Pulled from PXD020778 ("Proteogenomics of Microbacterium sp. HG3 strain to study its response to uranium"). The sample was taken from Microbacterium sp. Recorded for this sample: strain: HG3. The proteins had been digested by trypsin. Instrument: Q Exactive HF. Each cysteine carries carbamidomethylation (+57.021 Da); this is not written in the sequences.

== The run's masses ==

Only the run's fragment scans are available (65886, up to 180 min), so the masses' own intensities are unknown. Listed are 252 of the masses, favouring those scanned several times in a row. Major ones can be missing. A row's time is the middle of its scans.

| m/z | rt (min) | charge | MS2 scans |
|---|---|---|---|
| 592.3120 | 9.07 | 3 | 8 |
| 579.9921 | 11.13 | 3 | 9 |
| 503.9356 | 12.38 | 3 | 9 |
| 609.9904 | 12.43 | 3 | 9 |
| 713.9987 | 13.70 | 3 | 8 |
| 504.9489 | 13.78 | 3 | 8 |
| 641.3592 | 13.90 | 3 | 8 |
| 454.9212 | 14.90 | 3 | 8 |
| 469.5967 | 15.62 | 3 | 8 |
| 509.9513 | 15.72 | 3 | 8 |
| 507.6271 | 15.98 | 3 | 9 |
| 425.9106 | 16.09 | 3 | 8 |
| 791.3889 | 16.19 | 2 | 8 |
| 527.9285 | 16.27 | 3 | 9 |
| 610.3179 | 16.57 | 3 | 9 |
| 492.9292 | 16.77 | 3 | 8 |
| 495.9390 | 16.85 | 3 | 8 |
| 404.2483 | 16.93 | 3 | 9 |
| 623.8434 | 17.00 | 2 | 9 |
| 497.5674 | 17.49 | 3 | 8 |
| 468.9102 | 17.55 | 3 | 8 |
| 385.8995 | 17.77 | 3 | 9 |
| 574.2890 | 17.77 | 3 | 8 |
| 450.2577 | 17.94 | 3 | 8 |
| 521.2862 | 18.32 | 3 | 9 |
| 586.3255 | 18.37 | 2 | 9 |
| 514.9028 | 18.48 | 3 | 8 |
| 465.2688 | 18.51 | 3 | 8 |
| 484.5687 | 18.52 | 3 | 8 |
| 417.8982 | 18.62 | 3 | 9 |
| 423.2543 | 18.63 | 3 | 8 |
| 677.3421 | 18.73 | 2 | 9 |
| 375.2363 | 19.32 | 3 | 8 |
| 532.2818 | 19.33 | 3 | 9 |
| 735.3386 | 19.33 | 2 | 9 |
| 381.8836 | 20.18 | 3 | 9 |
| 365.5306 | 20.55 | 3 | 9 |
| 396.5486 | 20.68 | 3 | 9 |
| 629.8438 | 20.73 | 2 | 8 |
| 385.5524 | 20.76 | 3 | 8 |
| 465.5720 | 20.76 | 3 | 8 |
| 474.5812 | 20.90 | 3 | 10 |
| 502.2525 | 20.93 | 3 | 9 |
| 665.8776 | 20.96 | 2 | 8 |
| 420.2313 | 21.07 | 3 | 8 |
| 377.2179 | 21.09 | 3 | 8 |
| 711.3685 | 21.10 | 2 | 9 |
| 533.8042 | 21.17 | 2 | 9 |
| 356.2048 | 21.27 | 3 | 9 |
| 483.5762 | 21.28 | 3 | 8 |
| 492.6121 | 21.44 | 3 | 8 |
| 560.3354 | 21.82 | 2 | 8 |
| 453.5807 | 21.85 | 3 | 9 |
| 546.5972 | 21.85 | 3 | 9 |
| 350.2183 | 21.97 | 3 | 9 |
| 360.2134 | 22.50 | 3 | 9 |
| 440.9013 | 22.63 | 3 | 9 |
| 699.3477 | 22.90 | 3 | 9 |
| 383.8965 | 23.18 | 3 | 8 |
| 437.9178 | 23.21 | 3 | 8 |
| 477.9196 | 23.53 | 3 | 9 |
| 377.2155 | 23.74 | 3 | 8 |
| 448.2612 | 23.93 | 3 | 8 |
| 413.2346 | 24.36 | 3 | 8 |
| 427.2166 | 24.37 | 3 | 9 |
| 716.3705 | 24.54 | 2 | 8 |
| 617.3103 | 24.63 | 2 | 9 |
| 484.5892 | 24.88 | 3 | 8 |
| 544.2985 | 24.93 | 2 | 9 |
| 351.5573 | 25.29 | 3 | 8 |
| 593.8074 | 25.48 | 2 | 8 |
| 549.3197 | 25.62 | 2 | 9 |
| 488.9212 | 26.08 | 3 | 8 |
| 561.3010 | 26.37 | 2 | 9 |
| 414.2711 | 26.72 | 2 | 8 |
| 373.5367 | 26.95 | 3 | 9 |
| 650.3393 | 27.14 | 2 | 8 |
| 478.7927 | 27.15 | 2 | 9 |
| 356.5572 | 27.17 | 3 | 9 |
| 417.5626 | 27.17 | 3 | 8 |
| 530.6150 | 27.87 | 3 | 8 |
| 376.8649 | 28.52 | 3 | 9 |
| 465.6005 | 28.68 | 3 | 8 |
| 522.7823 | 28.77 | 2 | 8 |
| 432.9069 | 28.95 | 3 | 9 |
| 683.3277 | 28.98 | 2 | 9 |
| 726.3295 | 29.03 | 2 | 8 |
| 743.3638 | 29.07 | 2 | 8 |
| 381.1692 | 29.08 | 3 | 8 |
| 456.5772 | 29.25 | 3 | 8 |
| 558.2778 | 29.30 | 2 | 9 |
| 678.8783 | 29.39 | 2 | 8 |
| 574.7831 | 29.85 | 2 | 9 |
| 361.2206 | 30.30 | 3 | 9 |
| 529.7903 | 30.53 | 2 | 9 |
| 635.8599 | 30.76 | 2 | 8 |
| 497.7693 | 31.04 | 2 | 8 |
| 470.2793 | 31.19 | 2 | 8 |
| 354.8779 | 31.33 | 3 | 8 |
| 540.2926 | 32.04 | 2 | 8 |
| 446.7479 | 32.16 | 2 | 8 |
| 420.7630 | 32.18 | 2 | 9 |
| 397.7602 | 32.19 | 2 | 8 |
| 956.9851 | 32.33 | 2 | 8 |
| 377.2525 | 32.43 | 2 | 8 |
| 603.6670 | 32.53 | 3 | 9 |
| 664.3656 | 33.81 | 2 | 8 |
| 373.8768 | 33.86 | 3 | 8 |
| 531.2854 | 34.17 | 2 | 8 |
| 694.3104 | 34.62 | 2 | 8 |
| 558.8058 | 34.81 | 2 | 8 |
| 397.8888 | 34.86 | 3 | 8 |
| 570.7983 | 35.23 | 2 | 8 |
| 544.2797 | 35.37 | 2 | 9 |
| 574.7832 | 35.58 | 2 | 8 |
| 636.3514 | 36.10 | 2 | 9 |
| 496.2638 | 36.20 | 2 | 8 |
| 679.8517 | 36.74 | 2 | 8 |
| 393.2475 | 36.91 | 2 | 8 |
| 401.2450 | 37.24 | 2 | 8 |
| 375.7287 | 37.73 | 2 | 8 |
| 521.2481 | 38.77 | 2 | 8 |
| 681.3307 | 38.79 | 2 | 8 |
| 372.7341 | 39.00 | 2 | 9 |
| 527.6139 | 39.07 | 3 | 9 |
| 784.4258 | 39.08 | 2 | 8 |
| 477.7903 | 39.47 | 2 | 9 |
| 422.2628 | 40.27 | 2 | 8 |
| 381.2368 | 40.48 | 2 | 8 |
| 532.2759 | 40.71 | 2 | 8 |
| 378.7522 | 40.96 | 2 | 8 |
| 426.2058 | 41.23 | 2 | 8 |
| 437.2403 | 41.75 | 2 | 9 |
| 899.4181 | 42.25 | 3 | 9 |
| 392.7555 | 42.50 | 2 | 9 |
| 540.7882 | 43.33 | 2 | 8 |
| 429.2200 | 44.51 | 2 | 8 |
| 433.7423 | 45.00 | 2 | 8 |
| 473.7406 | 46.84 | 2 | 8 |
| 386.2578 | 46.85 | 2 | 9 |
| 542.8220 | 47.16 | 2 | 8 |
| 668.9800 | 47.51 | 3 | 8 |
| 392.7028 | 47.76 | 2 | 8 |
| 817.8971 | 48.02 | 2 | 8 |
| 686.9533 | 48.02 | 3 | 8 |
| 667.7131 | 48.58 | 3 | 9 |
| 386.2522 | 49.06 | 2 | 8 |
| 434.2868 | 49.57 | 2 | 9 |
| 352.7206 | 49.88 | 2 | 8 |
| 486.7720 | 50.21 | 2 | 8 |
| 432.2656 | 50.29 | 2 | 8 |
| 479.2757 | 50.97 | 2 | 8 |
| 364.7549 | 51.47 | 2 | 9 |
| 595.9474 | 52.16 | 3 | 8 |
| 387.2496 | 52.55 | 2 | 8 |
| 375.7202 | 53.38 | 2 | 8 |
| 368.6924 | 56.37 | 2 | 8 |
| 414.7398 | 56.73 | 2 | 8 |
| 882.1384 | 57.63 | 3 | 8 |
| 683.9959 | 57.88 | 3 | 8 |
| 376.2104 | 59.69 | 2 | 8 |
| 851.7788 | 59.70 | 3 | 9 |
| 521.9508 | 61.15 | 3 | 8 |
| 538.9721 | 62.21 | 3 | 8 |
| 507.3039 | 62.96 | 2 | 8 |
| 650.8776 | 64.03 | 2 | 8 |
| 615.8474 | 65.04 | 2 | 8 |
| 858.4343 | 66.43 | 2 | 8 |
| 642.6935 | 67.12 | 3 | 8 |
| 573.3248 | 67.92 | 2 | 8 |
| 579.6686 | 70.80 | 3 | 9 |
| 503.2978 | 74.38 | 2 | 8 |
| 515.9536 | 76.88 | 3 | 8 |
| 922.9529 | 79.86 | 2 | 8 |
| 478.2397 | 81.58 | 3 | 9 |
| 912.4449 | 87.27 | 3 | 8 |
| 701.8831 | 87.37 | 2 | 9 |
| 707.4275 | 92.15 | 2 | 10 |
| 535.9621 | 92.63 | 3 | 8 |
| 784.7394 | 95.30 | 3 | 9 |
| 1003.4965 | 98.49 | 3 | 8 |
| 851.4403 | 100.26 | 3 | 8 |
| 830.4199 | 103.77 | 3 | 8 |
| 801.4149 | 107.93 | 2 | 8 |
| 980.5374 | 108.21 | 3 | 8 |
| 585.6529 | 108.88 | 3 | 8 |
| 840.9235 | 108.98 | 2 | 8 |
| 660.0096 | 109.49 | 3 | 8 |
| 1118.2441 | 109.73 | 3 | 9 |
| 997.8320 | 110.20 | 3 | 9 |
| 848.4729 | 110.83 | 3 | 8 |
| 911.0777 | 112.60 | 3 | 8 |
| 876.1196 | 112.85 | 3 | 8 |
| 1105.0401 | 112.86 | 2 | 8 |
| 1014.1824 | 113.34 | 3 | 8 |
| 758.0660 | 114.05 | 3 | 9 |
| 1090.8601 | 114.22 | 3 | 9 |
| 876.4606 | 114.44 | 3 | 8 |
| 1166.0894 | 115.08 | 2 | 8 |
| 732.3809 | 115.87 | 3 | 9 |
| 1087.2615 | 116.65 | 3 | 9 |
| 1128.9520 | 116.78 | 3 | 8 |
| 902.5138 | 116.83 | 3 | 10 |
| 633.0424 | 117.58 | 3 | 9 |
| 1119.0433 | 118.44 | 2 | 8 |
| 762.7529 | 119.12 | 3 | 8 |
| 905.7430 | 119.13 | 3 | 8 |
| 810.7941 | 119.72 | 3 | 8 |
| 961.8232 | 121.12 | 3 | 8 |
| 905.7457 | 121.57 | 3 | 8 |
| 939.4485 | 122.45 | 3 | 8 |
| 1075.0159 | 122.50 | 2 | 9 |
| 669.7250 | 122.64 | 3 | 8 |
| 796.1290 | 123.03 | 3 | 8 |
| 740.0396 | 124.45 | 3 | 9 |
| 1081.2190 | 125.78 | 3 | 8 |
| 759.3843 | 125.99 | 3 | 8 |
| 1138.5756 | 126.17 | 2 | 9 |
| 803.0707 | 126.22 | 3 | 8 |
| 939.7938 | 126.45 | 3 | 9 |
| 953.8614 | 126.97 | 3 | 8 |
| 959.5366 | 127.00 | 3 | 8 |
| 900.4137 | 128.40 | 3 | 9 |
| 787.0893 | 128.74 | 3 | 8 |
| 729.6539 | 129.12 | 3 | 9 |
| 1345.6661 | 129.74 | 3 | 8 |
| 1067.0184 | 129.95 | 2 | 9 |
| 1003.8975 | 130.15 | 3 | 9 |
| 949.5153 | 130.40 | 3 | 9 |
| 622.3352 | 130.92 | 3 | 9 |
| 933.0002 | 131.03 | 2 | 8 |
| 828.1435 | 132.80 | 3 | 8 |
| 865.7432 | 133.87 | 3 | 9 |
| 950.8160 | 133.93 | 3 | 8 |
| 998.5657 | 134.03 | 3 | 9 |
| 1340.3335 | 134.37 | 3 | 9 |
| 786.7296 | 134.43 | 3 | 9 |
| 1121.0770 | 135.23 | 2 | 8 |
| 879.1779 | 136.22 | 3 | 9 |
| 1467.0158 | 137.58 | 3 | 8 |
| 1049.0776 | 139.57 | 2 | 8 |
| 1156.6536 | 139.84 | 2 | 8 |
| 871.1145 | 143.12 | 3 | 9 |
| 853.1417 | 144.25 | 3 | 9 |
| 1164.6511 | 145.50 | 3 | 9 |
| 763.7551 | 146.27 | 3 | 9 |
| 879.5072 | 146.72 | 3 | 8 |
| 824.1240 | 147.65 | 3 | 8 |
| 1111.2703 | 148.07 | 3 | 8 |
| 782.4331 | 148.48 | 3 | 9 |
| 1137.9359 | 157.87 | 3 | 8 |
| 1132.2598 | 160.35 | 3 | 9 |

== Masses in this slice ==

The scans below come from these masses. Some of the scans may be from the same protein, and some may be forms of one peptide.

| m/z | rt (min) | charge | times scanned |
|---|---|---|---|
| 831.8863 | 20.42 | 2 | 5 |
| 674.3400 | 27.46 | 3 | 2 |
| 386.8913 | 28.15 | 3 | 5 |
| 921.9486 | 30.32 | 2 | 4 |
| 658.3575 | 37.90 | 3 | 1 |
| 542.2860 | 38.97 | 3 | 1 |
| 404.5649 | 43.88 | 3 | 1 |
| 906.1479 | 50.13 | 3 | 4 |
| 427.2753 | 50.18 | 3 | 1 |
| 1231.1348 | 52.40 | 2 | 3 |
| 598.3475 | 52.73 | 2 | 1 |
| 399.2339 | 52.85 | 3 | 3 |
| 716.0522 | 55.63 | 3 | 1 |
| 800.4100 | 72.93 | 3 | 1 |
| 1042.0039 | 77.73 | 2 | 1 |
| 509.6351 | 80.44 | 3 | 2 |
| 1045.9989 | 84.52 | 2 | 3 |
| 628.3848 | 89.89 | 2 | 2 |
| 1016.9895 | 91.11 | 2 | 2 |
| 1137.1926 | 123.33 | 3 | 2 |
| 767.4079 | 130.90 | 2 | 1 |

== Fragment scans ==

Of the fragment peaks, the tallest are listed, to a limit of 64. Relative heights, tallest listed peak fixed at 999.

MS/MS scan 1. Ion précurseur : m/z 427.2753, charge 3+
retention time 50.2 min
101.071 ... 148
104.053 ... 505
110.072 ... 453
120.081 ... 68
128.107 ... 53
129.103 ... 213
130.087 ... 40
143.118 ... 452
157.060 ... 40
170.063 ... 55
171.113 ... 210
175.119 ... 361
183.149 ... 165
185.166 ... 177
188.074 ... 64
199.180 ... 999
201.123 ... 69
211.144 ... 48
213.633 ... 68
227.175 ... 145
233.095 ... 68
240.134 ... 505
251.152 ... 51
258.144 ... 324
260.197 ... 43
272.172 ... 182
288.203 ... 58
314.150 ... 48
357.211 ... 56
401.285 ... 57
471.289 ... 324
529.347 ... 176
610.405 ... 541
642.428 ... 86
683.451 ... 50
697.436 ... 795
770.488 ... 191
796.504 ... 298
Rank 1: LLGSLVSPLKPR - 99%
Ions assigned:
int. LG-CO	143.118
int. LG	171.113
y1+	175.119
int. PL-CO	183.149
a2+	199.180
int. SL	201.123
int. PL	211.144
b2+	227.175
int. LGS-H2O	240.134
int. LGS	258.144
y2+	272.172
int. GSLV	357.211
y5+	610.405
y6+	697.436
y7+	796.504
Looks chimeric with: MELHQLQILR (3+), giving y2+ 288.203, y3+ 401.285, y4+ 529.347, y5+ 642.428, y6+ 770.488

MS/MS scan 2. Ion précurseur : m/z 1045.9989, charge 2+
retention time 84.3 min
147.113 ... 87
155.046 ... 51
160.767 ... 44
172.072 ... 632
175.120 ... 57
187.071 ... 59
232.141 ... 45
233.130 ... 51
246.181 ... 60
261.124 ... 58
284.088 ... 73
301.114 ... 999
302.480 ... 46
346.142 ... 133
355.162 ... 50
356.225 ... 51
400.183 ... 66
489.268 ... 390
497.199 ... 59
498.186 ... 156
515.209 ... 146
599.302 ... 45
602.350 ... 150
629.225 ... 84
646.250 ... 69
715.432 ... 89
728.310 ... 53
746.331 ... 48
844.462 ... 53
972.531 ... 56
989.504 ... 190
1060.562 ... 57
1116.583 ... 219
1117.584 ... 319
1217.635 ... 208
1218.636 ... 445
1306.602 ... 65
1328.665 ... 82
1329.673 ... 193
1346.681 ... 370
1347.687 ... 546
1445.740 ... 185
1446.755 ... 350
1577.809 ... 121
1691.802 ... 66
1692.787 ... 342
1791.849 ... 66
Rank 1: NGEVDMVETGSQELIDQVK - 99%
Ions assigned:
y1+	147.113
b2-NH3+	155.046
b2+	172.072
int. GE	187.071
y2+	246.181
b3-NH3+	284.088
b3+	301.114
int. VDM	346.142
b4+	400.183
y4+	489.268
b5-H2O+	497.199
b5-NH3+	498.186
b5+	515.209
y5+	602.350
b6-NH3+	629.225
b6+	646.250
y6+	715.432
y8+	972.531
y10+	1116.583
y11+	1217.635
y12-H2O+	1328.665
y12+	1346.681
y12+ iso1	1347.687
y13+	1445.740
y15+	1691.802

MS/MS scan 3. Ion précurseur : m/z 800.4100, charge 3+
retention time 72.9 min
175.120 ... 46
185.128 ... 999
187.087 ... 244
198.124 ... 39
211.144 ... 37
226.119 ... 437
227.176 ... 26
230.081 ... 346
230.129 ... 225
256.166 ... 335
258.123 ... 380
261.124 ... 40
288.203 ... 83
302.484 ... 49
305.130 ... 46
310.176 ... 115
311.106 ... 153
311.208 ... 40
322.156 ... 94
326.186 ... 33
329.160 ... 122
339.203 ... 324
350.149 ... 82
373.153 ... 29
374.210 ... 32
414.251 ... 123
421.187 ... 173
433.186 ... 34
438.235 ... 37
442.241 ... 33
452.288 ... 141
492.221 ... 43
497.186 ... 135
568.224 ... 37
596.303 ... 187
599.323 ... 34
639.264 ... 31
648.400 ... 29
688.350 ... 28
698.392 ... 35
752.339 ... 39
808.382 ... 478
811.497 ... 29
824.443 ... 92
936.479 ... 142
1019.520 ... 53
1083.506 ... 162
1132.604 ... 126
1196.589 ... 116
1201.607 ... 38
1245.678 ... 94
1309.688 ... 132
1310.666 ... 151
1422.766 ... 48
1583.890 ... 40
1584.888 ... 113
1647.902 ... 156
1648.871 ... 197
Rank 1: IAAWYM[Oxidation]PQIILM[Oxidation]KPDGTQYK - 99%
Ions assigned:
b2+	185.128
int. PQ-CO	198.124
int. PQ	226.119
int. II	227.176
int. AW-CO	230.129
b3+	256.166
int. AW	258.123
int. LM[Oxidation]	261.124
y2+	310.176
int. YM[Oxidation]	311.106
int. WY-CO	322.156
int. AAW	329.160
int. PQI	339.203
int. WY	350.149
int. M[Oxidation]PQ	373.153
int. ILM[Oxidation]	374.210
a4+	414.251
int. AWY	421.187
y3+	438.235
b4+	442.241
int. PQII	452.288
int. AAWY	492.221
int. WYM[Oxidation]	497.186
int. AWYM[Oxidation]	568.224
y5+	596.303
b6-CH4SO+	688.350
b6+	752.339
y7+	808.382
y14++	824.443
y8+	936.479
y9-CH4SO+	1019.520
y9+	1083.506
y10-CH4SO+	1132.604
y10+	1196.589
y11-CH4SO+	1245.678
y11+	1309.688
y12+	1422.766

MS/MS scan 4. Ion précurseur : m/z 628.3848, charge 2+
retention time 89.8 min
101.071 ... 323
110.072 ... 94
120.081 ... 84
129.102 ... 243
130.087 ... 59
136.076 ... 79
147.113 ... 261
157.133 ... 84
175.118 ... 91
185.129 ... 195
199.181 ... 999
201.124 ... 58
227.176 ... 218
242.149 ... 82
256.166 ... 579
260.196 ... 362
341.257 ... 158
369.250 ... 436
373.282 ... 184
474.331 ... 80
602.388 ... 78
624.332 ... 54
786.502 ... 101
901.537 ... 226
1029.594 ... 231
Rank 1: LIQDALQTLLK - 99%
Ions assigned:
immonium Q	101.071
y1-H2O+	129.102
y1-NH3+	130.087
y1+	147.113
int. AL-CO	157.133
int. AL	185.129
a2+	199.181
b2+	227.176
int. IQ	242.149
y2+	260.196
y3+	373.282
y4+	474.331
y5+	602.388
y7+	786.502
y8+	901.537
y9+	1029.594

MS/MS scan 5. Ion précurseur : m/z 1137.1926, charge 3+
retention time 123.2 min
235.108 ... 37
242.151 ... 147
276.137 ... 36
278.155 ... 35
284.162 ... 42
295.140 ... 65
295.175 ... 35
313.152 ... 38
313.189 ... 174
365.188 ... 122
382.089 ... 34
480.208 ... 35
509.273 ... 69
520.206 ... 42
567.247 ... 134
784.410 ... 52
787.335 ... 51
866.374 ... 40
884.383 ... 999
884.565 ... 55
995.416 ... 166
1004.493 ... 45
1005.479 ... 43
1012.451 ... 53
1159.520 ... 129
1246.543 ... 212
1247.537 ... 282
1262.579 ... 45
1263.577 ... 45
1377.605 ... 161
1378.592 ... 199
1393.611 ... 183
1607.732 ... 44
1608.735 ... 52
Rank 1: QIAWN[Deamidated]GLGYEEDPAGSLTLFSFQPGYSDSMK - 90%
Ions assigned:
int. FS	235.108
b2+	242.151
int. FQ	276.137
y2+	278.155
b3-H2O+	295.175
int. PAGS	313.152
b3+	313.189
y3+	365.188
y4+	480.208
int. PGYSD	520.206
y5+	567.247
b7+	784.410
y7+	787.335
y8-H2O+	866.374
y8+	884.383
y9-NH3+	995.416
b9+	1004.493
y9+	1012.451
y10+	1159.520
y11+	1246.543
y11+ iso1	1247.537
b11+	1262.579
b11+ iso1	1263.577
b12+	1377.605
y12+	1393.611
y14+	1607.732
y14+ iso1	1608.735

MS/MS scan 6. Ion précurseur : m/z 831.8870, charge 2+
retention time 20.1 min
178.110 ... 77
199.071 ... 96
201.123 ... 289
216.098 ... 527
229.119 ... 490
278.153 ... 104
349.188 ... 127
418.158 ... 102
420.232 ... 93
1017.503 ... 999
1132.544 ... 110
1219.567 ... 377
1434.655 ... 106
Rank 1: VESQSDPEAQTAAAMK - 90%
Ions assigned:
a2+	201.123
int. SQ	216.098
b2+	229.119
y2+	278.153
y3+	349.188
int. SQSD	418.158
y4+	420.232
y10+	1017.503
y11+	1132.544
y12+	1219.567
y14+	1434.655

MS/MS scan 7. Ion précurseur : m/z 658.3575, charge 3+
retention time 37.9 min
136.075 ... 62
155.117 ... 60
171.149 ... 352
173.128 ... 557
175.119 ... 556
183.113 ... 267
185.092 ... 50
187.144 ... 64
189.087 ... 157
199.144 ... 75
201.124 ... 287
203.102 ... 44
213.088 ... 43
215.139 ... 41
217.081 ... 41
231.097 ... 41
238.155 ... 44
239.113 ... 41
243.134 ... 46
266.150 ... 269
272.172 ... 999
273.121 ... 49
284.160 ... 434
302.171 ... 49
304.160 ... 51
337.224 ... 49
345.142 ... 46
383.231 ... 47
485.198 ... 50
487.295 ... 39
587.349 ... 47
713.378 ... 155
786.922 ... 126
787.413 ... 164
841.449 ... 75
Rank 1: VTTVFGGVSQRPQEQALR - 90%
Ions assigned:
a2+	173.128
y1+	175.119
b2-H2O+	183.113
int. TT-H2O	185.092
b2+	201.124
int. TT	203.102
b3-H2O+	284.160
b3+	302.171
b4-H2O+	383.231
y4+	487.295
y13++	713.378
y14++	786.922
y7+	841.449

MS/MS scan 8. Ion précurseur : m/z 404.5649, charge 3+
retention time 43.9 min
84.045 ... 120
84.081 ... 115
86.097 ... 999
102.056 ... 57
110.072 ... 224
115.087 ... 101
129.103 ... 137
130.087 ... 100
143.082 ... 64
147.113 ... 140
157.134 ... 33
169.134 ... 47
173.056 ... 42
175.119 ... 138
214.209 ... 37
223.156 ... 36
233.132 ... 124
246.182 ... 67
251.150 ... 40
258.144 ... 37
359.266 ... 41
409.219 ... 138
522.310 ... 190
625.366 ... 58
Rank 1: M[Oxidation]LAAALEHIVK - 90%
Ions assigned:
immonium E-H2O	84.045
immonium K-NH3	84.081
immonium L/I	86.097
immonium E	102.056
immonium H	110.072
int. AA-CO	115.087
y1-H2O+	129.103
y1-NH3+	130.087
int. AA	143.082
y1+	147.113
int. HI-CO	223.156
a2+	233.132
y2+	246.182
int. HI	251.150
y3+	359.266
y5+	625.366

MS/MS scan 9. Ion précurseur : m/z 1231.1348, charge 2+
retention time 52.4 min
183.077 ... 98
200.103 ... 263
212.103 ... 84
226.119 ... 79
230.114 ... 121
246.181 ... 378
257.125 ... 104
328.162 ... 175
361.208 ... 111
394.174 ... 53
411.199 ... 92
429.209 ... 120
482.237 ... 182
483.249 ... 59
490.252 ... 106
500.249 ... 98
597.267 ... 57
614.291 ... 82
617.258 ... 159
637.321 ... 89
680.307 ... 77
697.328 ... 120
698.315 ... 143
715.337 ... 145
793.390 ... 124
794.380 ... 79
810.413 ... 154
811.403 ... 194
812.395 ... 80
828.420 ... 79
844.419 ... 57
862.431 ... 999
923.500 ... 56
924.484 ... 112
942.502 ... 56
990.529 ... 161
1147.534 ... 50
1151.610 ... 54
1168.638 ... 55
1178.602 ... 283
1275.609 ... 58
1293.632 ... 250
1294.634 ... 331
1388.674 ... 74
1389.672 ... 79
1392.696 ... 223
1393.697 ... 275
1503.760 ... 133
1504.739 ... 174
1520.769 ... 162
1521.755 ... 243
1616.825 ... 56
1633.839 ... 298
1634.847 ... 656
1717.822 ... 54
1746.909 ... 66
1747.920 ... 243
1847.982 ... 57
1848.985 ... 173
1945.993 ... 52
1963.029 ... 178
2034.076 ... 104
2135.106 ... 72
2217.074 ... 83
Rank 1: AQQTANTILQVDSTKPQFEDVK - 99%
Ions assigned:
b2-NH3+	183.077
b2+	200.103
int. QT-H2O	212.103
int. PQ	226.119
int. QT	230.114
y2+	246.181
int. QQ	257.125
b3+	328.162
y3+	361.208
b4-H2O+	411.199
b4+	429.209
b5-H2O+	482.237
y4+	490.252
b5+	500.249
b6-NH3+	597.267
b6+	614.291
int. PQFED	617.258
y5+	637.321
b7-H2O+	697.328
b7-NH3+	698.315
b7+	715.337
b8-H2O+	810.413
b8-NH3+	811.403
b8+	828.420
y7-H2O+	844.419
y7+	862.431
b9-H2O+	923.500
y16++	924.484
y8+	990.529
b11-NH3+	1151.610
b11+	1168.638
y10+	1178.602
y11-H2O+	1275.609
y11+	1293.632
y11+ iso1	1294.634
y12+	1392.696
y12+ iso1	1393.697
y13+	1520.769
y14-NH3+	1616.825
y14+	1633.839
y15+	1746.909
y16+	1847.982

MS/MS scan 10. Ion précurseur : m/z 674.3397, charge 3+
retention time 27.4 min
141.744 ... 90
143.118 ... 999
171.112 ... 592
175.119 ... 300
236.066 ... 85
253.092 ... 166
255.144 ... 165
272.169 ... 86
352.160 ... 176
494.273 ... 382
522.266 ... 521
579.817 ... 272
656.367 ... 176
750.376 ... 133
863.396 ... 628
Rank 1: GIVDHPEDVRINESTSPR - 90%
Ions assigned:
a2+	143.118
b2+	171.112
y1+	175.119
int. DH	253.092
y2-NH3+	255.144
y2+	272.169
int. VDH	352.160
a5+	494.273
b5+	522.266
y10++	579.817
y13++	750.376
b8+	863.396

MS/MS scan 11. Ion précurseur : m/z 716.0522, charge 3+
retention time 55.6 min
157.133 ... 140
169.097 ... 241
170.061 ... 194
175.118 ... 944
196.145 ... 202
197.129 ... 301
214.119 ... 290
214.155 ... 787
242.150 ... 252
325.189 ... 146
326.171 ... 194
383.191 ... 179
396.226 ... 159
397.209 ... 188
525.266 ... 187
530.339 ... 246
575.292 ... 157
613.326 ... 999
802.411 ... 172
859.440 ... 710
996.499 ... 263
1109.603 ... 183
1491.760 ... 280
Rank 1: QLTAAGIPAVDLHGNLSQNAR - 90%
Ions assigned:
int. PA	169.097
y1+	175.118
a2+	214.155
b2+	242.150
b3-H2O+	325.189
b3-NH3+	326.171
int. PAVD	383.191
b4-H2O+	396.226
b4-NH3+	397.209
b6-NH3+	525.266
y5+	575.292
y7+	802.411
y8+	859.440
y9+	996.499
y14+	1491.760

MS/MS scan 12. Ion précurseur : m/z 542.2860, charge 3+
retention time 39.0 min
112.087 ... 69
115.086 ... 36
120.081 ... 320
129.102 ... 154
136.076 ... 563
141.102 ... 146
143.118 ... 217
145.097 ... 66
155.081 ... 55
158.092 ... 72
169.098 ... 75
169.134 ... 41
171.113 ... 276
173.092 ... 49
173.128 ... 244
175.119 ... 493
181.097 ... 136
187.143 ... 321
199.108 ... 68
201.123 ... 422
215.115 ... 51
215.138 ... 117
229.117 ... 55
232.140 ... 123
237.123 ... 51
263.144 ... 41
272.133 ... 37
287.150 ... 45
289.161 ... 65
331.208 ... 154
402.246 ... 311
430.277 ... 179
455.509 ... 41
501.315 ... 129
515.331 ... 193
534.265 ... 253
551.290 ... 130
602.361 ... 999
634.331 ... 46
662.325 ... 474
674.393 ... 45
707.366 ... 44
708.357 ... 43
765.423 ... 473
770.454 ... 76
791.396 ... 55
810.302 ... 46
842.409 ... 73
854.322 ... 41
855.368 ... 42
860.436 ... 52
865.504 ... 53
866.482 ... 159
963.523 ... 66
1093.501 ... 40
Rank 1: FRTEQPTYSILNR - 99%
Ions assigned:
immonium R-NH3	112.087
immonium F	120.081
immonium Y	136.076
y1-NH3+	158.092
int. PT-CO	171.113
int. SI-CO	173.128
y1+	175.119
int. PT-H2O	181.097
int. PT	199.108
int. SI	201.123
y2-NH3+	272.133
b2-NH3+	287.150
y2+	289.161
y3+	402.246
y4+	515.331
b4+	534.265
y5+	602.361
a5+	634.331
b5+	662.325
y6+	765.423
b7-H2O+	842.409
y8+	963.523
b9-NH3+	1093.501

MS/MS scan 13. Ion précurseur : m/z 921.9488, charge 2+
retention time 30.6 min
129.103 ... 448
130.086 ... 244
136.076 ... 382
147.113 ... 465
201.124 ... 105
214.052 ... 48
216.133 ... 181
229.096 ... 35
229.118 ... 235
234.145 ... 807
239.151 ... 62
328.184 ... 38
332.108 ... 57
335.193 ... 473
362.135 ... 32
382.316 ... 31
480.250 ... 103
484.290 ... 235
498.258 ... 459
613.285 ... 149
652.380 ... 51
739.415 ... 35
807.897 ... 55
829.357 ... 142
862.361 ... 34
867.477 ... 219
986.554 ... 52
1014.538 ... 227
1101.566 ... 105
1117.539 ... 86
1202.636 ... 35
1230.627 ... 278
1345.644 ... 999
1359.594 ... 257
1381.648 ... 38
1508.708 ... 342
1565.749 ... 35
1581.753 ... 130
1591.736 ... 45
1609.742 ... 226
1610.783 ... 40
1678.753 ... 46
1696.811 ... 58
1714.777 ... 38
Rank 1: VEVRPASQFSEDYTSK - 99%
Ions assigned:
y1-H2O+	129.103
y1-NH3+	130.086
immonium Y	136.076
y1+	147.113
a2+	201.124
y2-H2O+	216.133
b2+	229.118
y2+	234.145
b3+	328.184
int. SED	332.108
y3+	335.193
y4-H2O+	480.250
b4+	484.290
y4+	498.258
y5+	613.285
b6+	652.380
b7+	739.415
y14++	807.897
y7+	829.357
b8+	867.477
b9+	1014.538
b10+	1101.566
b11+	1230.627
b12+	1345.644
y12+	1359.594
b13+	1508.708
a14+	1581.753
b14-H2O+	1591.736
b14+	1609.742
b15-H2O+	1678.753
b15+	1696.811

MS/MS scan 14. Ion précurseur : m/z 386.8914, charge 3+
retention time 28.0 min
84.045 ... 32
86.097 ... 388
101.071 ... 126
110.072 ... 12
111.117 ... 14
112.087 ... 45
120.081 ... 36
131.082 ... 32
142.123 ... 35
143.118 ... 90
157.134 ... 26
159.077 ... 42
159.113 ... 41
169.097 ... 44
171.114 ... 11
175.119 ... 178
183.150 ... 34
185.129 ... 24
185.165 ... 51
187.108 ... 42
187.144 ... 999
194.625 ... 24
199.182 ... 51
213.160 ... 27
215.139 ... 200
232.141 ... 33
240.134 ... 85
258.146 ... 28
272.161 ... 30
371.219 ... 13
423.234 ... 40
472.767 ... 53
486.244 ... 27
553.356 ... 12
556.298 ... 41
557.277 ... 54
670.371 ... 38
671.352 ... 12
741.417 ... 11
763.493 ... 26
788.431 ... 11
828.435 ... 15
Rank 1: TLVSALADGRR - 98%
Ions assigned:
immonium L/I	86.097
immonium R-NH3	112.087
int. SA-CO	131.082
int. AL-CO	157.134
int. SA	159.077
int. VS-CO	159.113
int. VS-H2O	169.097
y1+	175.119
int. AL	185.129
int. LV-CO	185.165
int. VS	187.108
a2+	187.144
y3++	194.625
int. LV	213.160
b2+	215.139
int. VSA-H2O	240.134
int. VSA	258.146
int. SAL	272.161
y3-NH3+	371.219
y8++	423.234
y9++	472.767
y4-NH3+	486.244
y5-H2O+	556.298
y5-NH3+	557.277
y6-NH3+	670.371

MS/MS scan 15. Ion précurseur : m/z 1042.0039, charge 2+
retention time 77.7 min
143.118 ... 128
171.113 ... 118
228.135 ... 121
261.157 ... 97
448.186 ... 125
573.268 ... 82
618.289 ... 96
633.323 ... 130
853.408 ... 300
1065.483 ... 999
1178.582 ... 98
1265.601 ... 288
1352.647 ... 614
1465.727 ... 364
Rank 1: AVGADGFISSLPDGYGTDVNK - 99%
Ions assigned:
a2+	143.118
b2+	171.113
b3+	228.135
y2+	261.157
b7+	618.289
y6+	633.323
y8+	853.408
y10+	1065.483
y11+	1178.582
y12+	1265.601
y13+	1352.647
y14+	1465.727

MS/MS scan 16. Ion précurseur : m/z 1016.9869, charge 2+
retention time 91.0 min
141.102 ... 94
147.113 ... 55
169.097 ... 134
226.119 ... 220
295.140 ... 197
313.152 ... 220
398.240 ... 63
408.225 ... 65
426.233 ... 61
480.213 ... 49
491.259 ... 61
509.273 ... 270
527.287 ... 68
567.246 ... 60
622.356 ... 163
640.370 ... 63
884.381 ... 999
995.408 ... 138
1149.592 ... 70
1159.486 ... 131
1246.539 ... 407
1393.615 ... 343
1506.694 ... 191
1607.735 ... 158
Compared with scan 5, the neutral mass is about 1376.60 Da lighter. Shared peaks include scan 5's y4+, y5+, y8+, y11+, y12+ and y14+.
Rank 1: PAGSLTLFSFQPGYSDSMK - 99%
Ions assigned:
a2+	141.102
y1+	147.113
b2+	169.097
b3+	226.119
b4-H2O+	295.140
b4+	313.152
a5+	398.240
b5-H2O+	408.225
b5+	426.233
y4+	480.213
b6-H2O+	509.273
b6+	527.287
y5+	567.246
b7-H2O+	622.356
b7+	640.370
y8+	884.381
y9-NH3+	995.408
b11+	1149.592
y11+	1246.539
y12+	1393.615
y13+	1506.694
y14+	1607.735

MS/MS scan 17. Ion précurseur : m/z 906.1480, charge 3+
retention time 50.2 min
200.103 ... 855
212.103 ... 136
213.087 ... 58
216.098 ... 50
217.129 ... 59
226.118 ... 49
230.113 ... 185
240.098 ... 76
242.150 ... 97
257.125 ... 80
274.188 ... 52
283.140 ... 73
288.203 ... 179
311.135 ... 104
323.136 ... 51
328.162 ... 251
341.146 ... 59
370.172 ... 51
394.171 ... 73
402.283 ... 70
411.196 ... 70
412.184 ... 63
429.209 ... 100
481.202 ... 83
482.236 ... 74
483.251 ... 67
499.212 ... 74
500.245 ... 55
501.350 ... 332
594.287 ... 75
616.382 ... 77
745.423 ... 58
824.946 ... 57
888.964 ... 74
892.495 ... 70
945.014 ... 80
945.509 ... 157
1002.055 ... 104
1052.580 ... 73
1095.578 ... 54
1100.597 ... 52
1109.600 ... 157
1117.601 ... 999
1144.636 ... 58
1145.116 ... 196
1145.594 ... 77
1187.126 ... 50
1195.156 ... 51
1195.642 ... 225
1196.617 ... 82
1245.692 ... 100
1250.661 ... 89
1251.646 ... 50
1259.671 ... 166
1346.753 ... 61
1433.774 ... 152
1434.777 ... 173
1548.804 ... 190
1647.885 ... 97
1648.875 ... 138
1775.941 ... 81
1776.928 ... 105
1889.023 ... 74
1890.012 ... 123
Compared with scan 9, this peptide measures about 255.17 Da heavier. Recurring here: scan 9's b2+, b3+, b4+ and b5+. Shifted by that mass: that scan's y2+ to 501.350 (y4+ here), y3+ to 616.382 (y5+ here), y4+ to 745.423 (y6+ here), y5+ to 892.495 (y7+ here), y7+ to 1117.601 (y9+ here).
Rank 1: AQQTANTILQVDSTKPQFEDVKVR - 99%
Ions assigned:
b2+	200.103
int. QT-H2O	212.103
int. NT	216.098
int. PQ	226.118
int. QT	230.113
int. LQ	242.150
int. QQ	257.125
y2+	274.188
b3-NH3+	311.135
b3+	328.162
y3+	402.283
b4-H2O+	411.196
b4-NH3+	412.184
b4+	429.209
b5-H2O+	482.236
b5+	500.245
y4+	501.350
y5+	616.382
y6+	745.423
y7+	892.495
y16++	945.014
y16++ iso1	945.509
y19-NH3++	1100.597
y9+	1117.601
y20++	1144.636
y21++	1195.156
y10+	1245.692
y22-NH3++	1250.661
y11+	1346.753
y12+	1433.774
y12+ iso1	1434.777
y13+	1548.804
y14+	1647.885
y14+ iso1	1648.875
y15+	1775.941
y16+	1889.023
y16+ iso1	1890.012

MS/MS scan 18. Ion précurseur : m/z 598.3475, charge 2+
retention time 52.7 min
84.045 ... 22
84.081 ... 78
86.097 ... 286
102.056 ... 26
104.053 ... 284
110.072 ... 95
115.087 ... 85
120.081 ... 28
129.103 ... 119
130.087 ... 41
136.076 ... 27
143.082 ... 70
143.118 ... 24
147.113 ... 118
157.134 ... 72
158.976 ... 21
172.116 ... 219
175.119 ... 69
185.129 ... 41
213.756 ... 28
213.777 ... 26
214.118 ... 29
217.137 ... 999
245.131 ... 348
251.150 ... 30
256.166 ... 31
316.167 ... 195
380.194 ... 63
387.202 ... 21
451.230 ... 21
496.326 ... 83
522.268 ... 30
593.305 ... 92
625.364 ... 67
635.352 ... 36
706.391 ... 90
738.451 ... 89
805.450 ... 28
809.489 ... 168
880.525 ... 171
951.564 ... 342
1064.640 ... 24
Rank 1: MLAAALEHIVK - 99%
Ions assigned:
immonium E-H2O	84.045
immonium K-NH3	84.081
immonium L/I	86.097
immonium E	102.056
immonium M	104.053
immonium H	110.072
int. AA-CO	115.087
y1-H2O+	129.103
y1-NH3+	130.087
int. AA	143.082
y1+	147.113
int. LA-CO	157.134
int. LA	185.129
int. AAA	214.118
a2+	217.137
b2+	245.131
int. HI	251.150
int. LAA	256.166
b3+	316.167
int. LEH	380.194
b4+	387.202
int. ALEH	451.230
y4+	496.326
y5+	625.364
y6+	738.451
y7+	809.489
y8+	880.525
y9+	951.564
y10+	1064.640

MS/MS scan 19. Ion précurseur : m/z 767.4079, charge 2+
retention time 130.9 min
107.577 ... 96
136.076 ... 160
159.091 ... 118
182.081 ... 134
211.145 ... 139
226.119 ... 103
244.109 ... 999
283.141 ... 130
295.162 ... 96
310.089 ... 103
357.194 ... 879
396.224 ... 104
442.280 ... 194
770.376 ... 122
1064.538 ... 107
Rank 1: WGLIPLYNGPQIY - 85%; another sequence or form - 15%
Ions assigned:
immonium Y	136.076
immonium W	159.091
y1+	182.081
int. IP	211.145
int. PQ	226.119
b2+	244.109
int. GPQ	283.141
y2+	295.162
b3+	357.194
int. GPQI	396.224
y9+	1064.538

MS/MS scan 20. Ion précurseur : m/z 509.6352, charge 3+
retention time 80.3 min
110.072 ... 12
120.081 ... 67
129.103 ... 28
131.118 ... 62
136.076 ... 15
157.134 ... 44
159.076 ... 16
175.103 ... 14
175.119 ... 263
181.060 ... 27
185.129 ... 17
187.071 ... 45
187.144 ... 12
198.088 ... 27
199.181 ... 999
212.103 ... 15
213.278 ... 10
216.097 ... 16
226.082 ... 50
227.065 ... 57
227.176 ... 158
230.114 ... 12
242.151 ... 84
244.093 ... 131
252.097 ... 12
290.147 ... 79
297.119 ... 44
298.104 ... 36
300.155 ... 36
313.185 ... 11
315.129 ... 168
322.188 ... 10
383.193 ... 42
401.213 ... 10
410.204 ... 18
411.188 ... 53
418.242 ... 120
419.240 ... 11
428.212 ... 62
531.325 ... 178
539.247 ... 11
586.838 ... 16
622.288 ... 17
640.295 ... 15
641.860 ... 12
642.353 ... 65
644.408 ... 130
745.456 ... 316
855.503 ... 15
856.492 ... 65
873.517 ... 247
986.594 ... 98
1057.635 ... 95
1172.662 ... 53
Against scan 4, this peptide measures about 271.13 Da heavier. Shared peaks include that scan's b2+. Moved by the same mass: that scan's y1+ to 418.242 (y3+ here), y2+ to 531.325 (y4+ here), y3+ to 644.408 (y5+ here), y4+ to 745.456 (y6+ here), y5+ to 873.517 (y7+ here).
Rank 1: LIQDALQTLLKDR - 99%
Ions assigned:
int. AL-CO	157.134
int. DA-CO	159.076
y1+	175.119
int. AL	185.129
int. DA	187.071
a2+	199.181
int. QT-H2O	212.103
int. QD-CO	216.097
b2+	227.176
int. QT	230.114
int. IQ	242.151
int. QD	244.093
y2+	290.147
int. DAL	300.155
int. ALQ	313.185
int. QDA	315.129
y3-NH3+	401.213
y3+	418.242
int. IQDA	428.212
y4+	531.325
y10++	586.838
y11-H2O++	641.860
y11-NH3++	642.353
y5+	644.408
y6+	745.456
y7-H2O+	855.503
y7-NH3+	856.492
y7+	873.517
y8+	986.594
y9+	1057.635
y10+	1172.662

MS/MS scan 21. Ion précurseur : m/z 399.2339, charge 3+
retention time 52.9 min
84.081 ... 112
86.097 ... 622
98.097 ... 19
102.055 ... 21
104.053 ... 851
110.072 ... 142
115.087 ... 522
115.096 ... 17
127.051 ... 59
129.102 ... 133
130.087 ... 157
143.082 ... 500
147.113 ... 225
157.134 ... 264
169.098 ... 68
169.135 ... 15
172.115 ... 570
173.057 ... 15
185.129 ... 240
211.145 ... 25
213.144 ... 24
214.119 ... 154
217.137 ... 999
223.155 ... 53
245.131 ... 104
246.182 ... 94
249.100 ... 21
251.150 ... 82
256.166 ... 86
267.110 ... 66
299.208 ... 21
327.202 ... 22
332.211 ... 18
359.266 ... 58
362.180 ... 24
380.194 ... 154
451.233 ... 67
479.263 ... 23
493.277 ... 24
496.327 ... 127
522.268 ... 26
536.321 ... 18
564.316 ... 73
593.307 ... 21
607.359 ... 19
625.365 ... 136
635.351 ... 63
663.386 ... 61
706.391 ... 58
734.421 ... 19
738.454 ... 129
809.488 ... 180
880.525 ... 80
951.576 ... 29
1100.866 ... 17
Same neutral mass as scan 18, at another charge and at about the same time. Shared peaks include that scan's b2+, y1+, y4+, y5+, y6+, y7+, y8+ and y9+.
Rank 1: MLAAALEHIVK - 99%
Ions assigned:
immonium K-NH3	84.081
immonium L/I	86.097
immonium E	102.055
immonium M	104.053
immonium H	110.072
int. AA-CO	115.087
y1-H2O+	129.102
y1-NH3+	130.087
int. AA	143.082
y1+	147.113
int. LA-CO	157.134
int. LA	185.129
int. AAA	214.119
a2+	217.137
int. HI-CO	223.155
b2+	245.131
y2+	246.182
int. EH-H2O	249.100
int. HI	251.150
int. LAA	256.166
int. EH	267.110
int. LAAA	327.202
y3+	359.266
int. LEH-H2O	362.180
int. LEH	380.194
int. ALEH	451.233
int. EHIV	479.263
int. LEHI	493.277
y4+	496.327
y5-H2O+	607.359
y5+	625.365
y6+	738.454
y7+	809.488
y8+	880.525
y9+	951.576

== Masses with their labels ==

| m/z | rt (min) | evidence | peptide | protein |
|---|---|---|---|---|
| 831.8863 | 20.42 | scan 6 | VESQSDPEAQTAAAMK | ABC transporter family substrate-binding protein (A0AAD4A024) |
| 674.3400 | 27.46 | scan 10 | GIVDHPEDVRINESTSPR | RNA-binding protein (A0ACD4B1L2) |
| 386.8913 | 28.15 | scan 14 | TLVSALADGRR | RNA-binding protein (A0ACD4B1L2) |
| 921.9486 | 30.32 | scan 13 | VEVRPASQFSEDYTSK | ABC transporter family substrate-binding protein (A0AAD4A024) |
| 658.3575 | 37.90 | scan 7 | VTTVFGGVSQRPQEQALR | DEAD/DEAH box helicase (A0AAJ5V6W4) |
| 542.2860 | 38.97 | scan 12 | FRTEQPTYSILNR | - |
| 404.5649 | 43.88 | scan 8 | M[Oxidation]LAAALEHIVK | RNA-binding protein (A0ACD4B1L2) |
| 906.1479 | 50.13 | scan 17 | AQQTANTILQVDSTKPQFEDVKVR | ABC transporter family substrate-binding protein (A0AAD4A024) |
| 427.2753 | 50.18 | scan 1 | LLGSLVSPLKPR | ABC transporter ATP-binding protein (A0AAJ5VCY7) |
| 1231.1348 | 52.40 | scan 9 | AQQTANTILQVDSTKPQFEDVK | ABC transporter family substrate-binding protein (A0AAD4A024) |
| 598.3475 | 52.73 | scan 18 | MLAAALEHIVK | RNA-binding protein (A0ACD4B1L2) |
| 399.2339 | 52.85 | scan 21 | MLAAALEHIVK | RNA-binding protein (A0ACD4B1L2) |
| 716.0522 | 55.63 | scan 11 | QLTAAGIPAVDLHGNLSQNAR | DEAD/DEAH box helicase (A0AAJ5V6W4) |
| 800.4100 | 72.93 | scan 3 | IAAWYM[Oxidation]PQIILM[Oxidation]KPDGTQYK | ABC transporter family substrate-binding protein (A0AAD4A024) |
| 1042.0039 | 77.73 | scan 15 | AVGADGFISSLPDGYGTDVNK | ABC transporter ATP-binding protein (A0AAJ5VCY7) |
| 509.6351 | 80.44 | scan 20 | LIQDALQTLLKDR | ABC transporter ATP-binding protein (A0AAJ5VCY7) |
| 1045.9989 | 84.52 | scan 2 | NGEVDMVETGSQELIDQVK | ABC transporter family substrate-binding protein (A0AAD4A024) |
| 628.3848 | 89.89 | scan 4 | LIQDALQTLLK | ABC transporter ATP-binding protein (A0AAJ5VCY7) |
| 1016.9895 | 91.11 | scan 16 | PAGSLTLFSFQPGYSDSMK | ABC transporter family substrate-binding protein (A0AAD4A024) |
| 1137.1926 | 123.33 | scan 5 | QIAWN[Deamidated]GLGYEEDPAGSLTLFSFQPGYSDSMK | ABC transporter family substrate-binding protein (A0AAD4A024) |
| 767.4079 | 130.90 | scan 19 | WGLIPLYNGPQIY | ABC transporter family substrate-binding protein (A0AAD4A024) |

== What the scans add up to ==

- Scans 1, 4, 15 and 20: 4 peptides of ABC transporter ATP-binding protein (PWF71_04830, A0AAJ5VCY7, Microbacterium maritypicum). These scans cover residues 31-42, 476-496 and 538-550 of its 604 residues.
- Scans 2, 3, 5, 6, 9, 13, 16, 17 and 19: 9 peptides of ABC transporter family substrate-binding protein (F6W70_09620, A0AAD4A024, Microbacterium maritypicum). These scans cover residues 86-105, 275-293, 303-326, 340-370, 438-453, 501-516 and 525-537 of its 569 residues.
- Scans 7 and 11: 2 peptides of DEAD/DEAH box helicase (PWF71_11020, A0AAJ5V6W4, Microbacterium maritypicum). These scans cover residues 106-123 and 263-283 of its 459 residues.
- Scans 8, 10, 14, 18 and 21: 3 peptides of RNA-binding protein (NMQ05_09680, A0ACD4B1L2, Microbacterium maritypicum). These scans cover residues 1-29 and 58-68 of its 76 residues.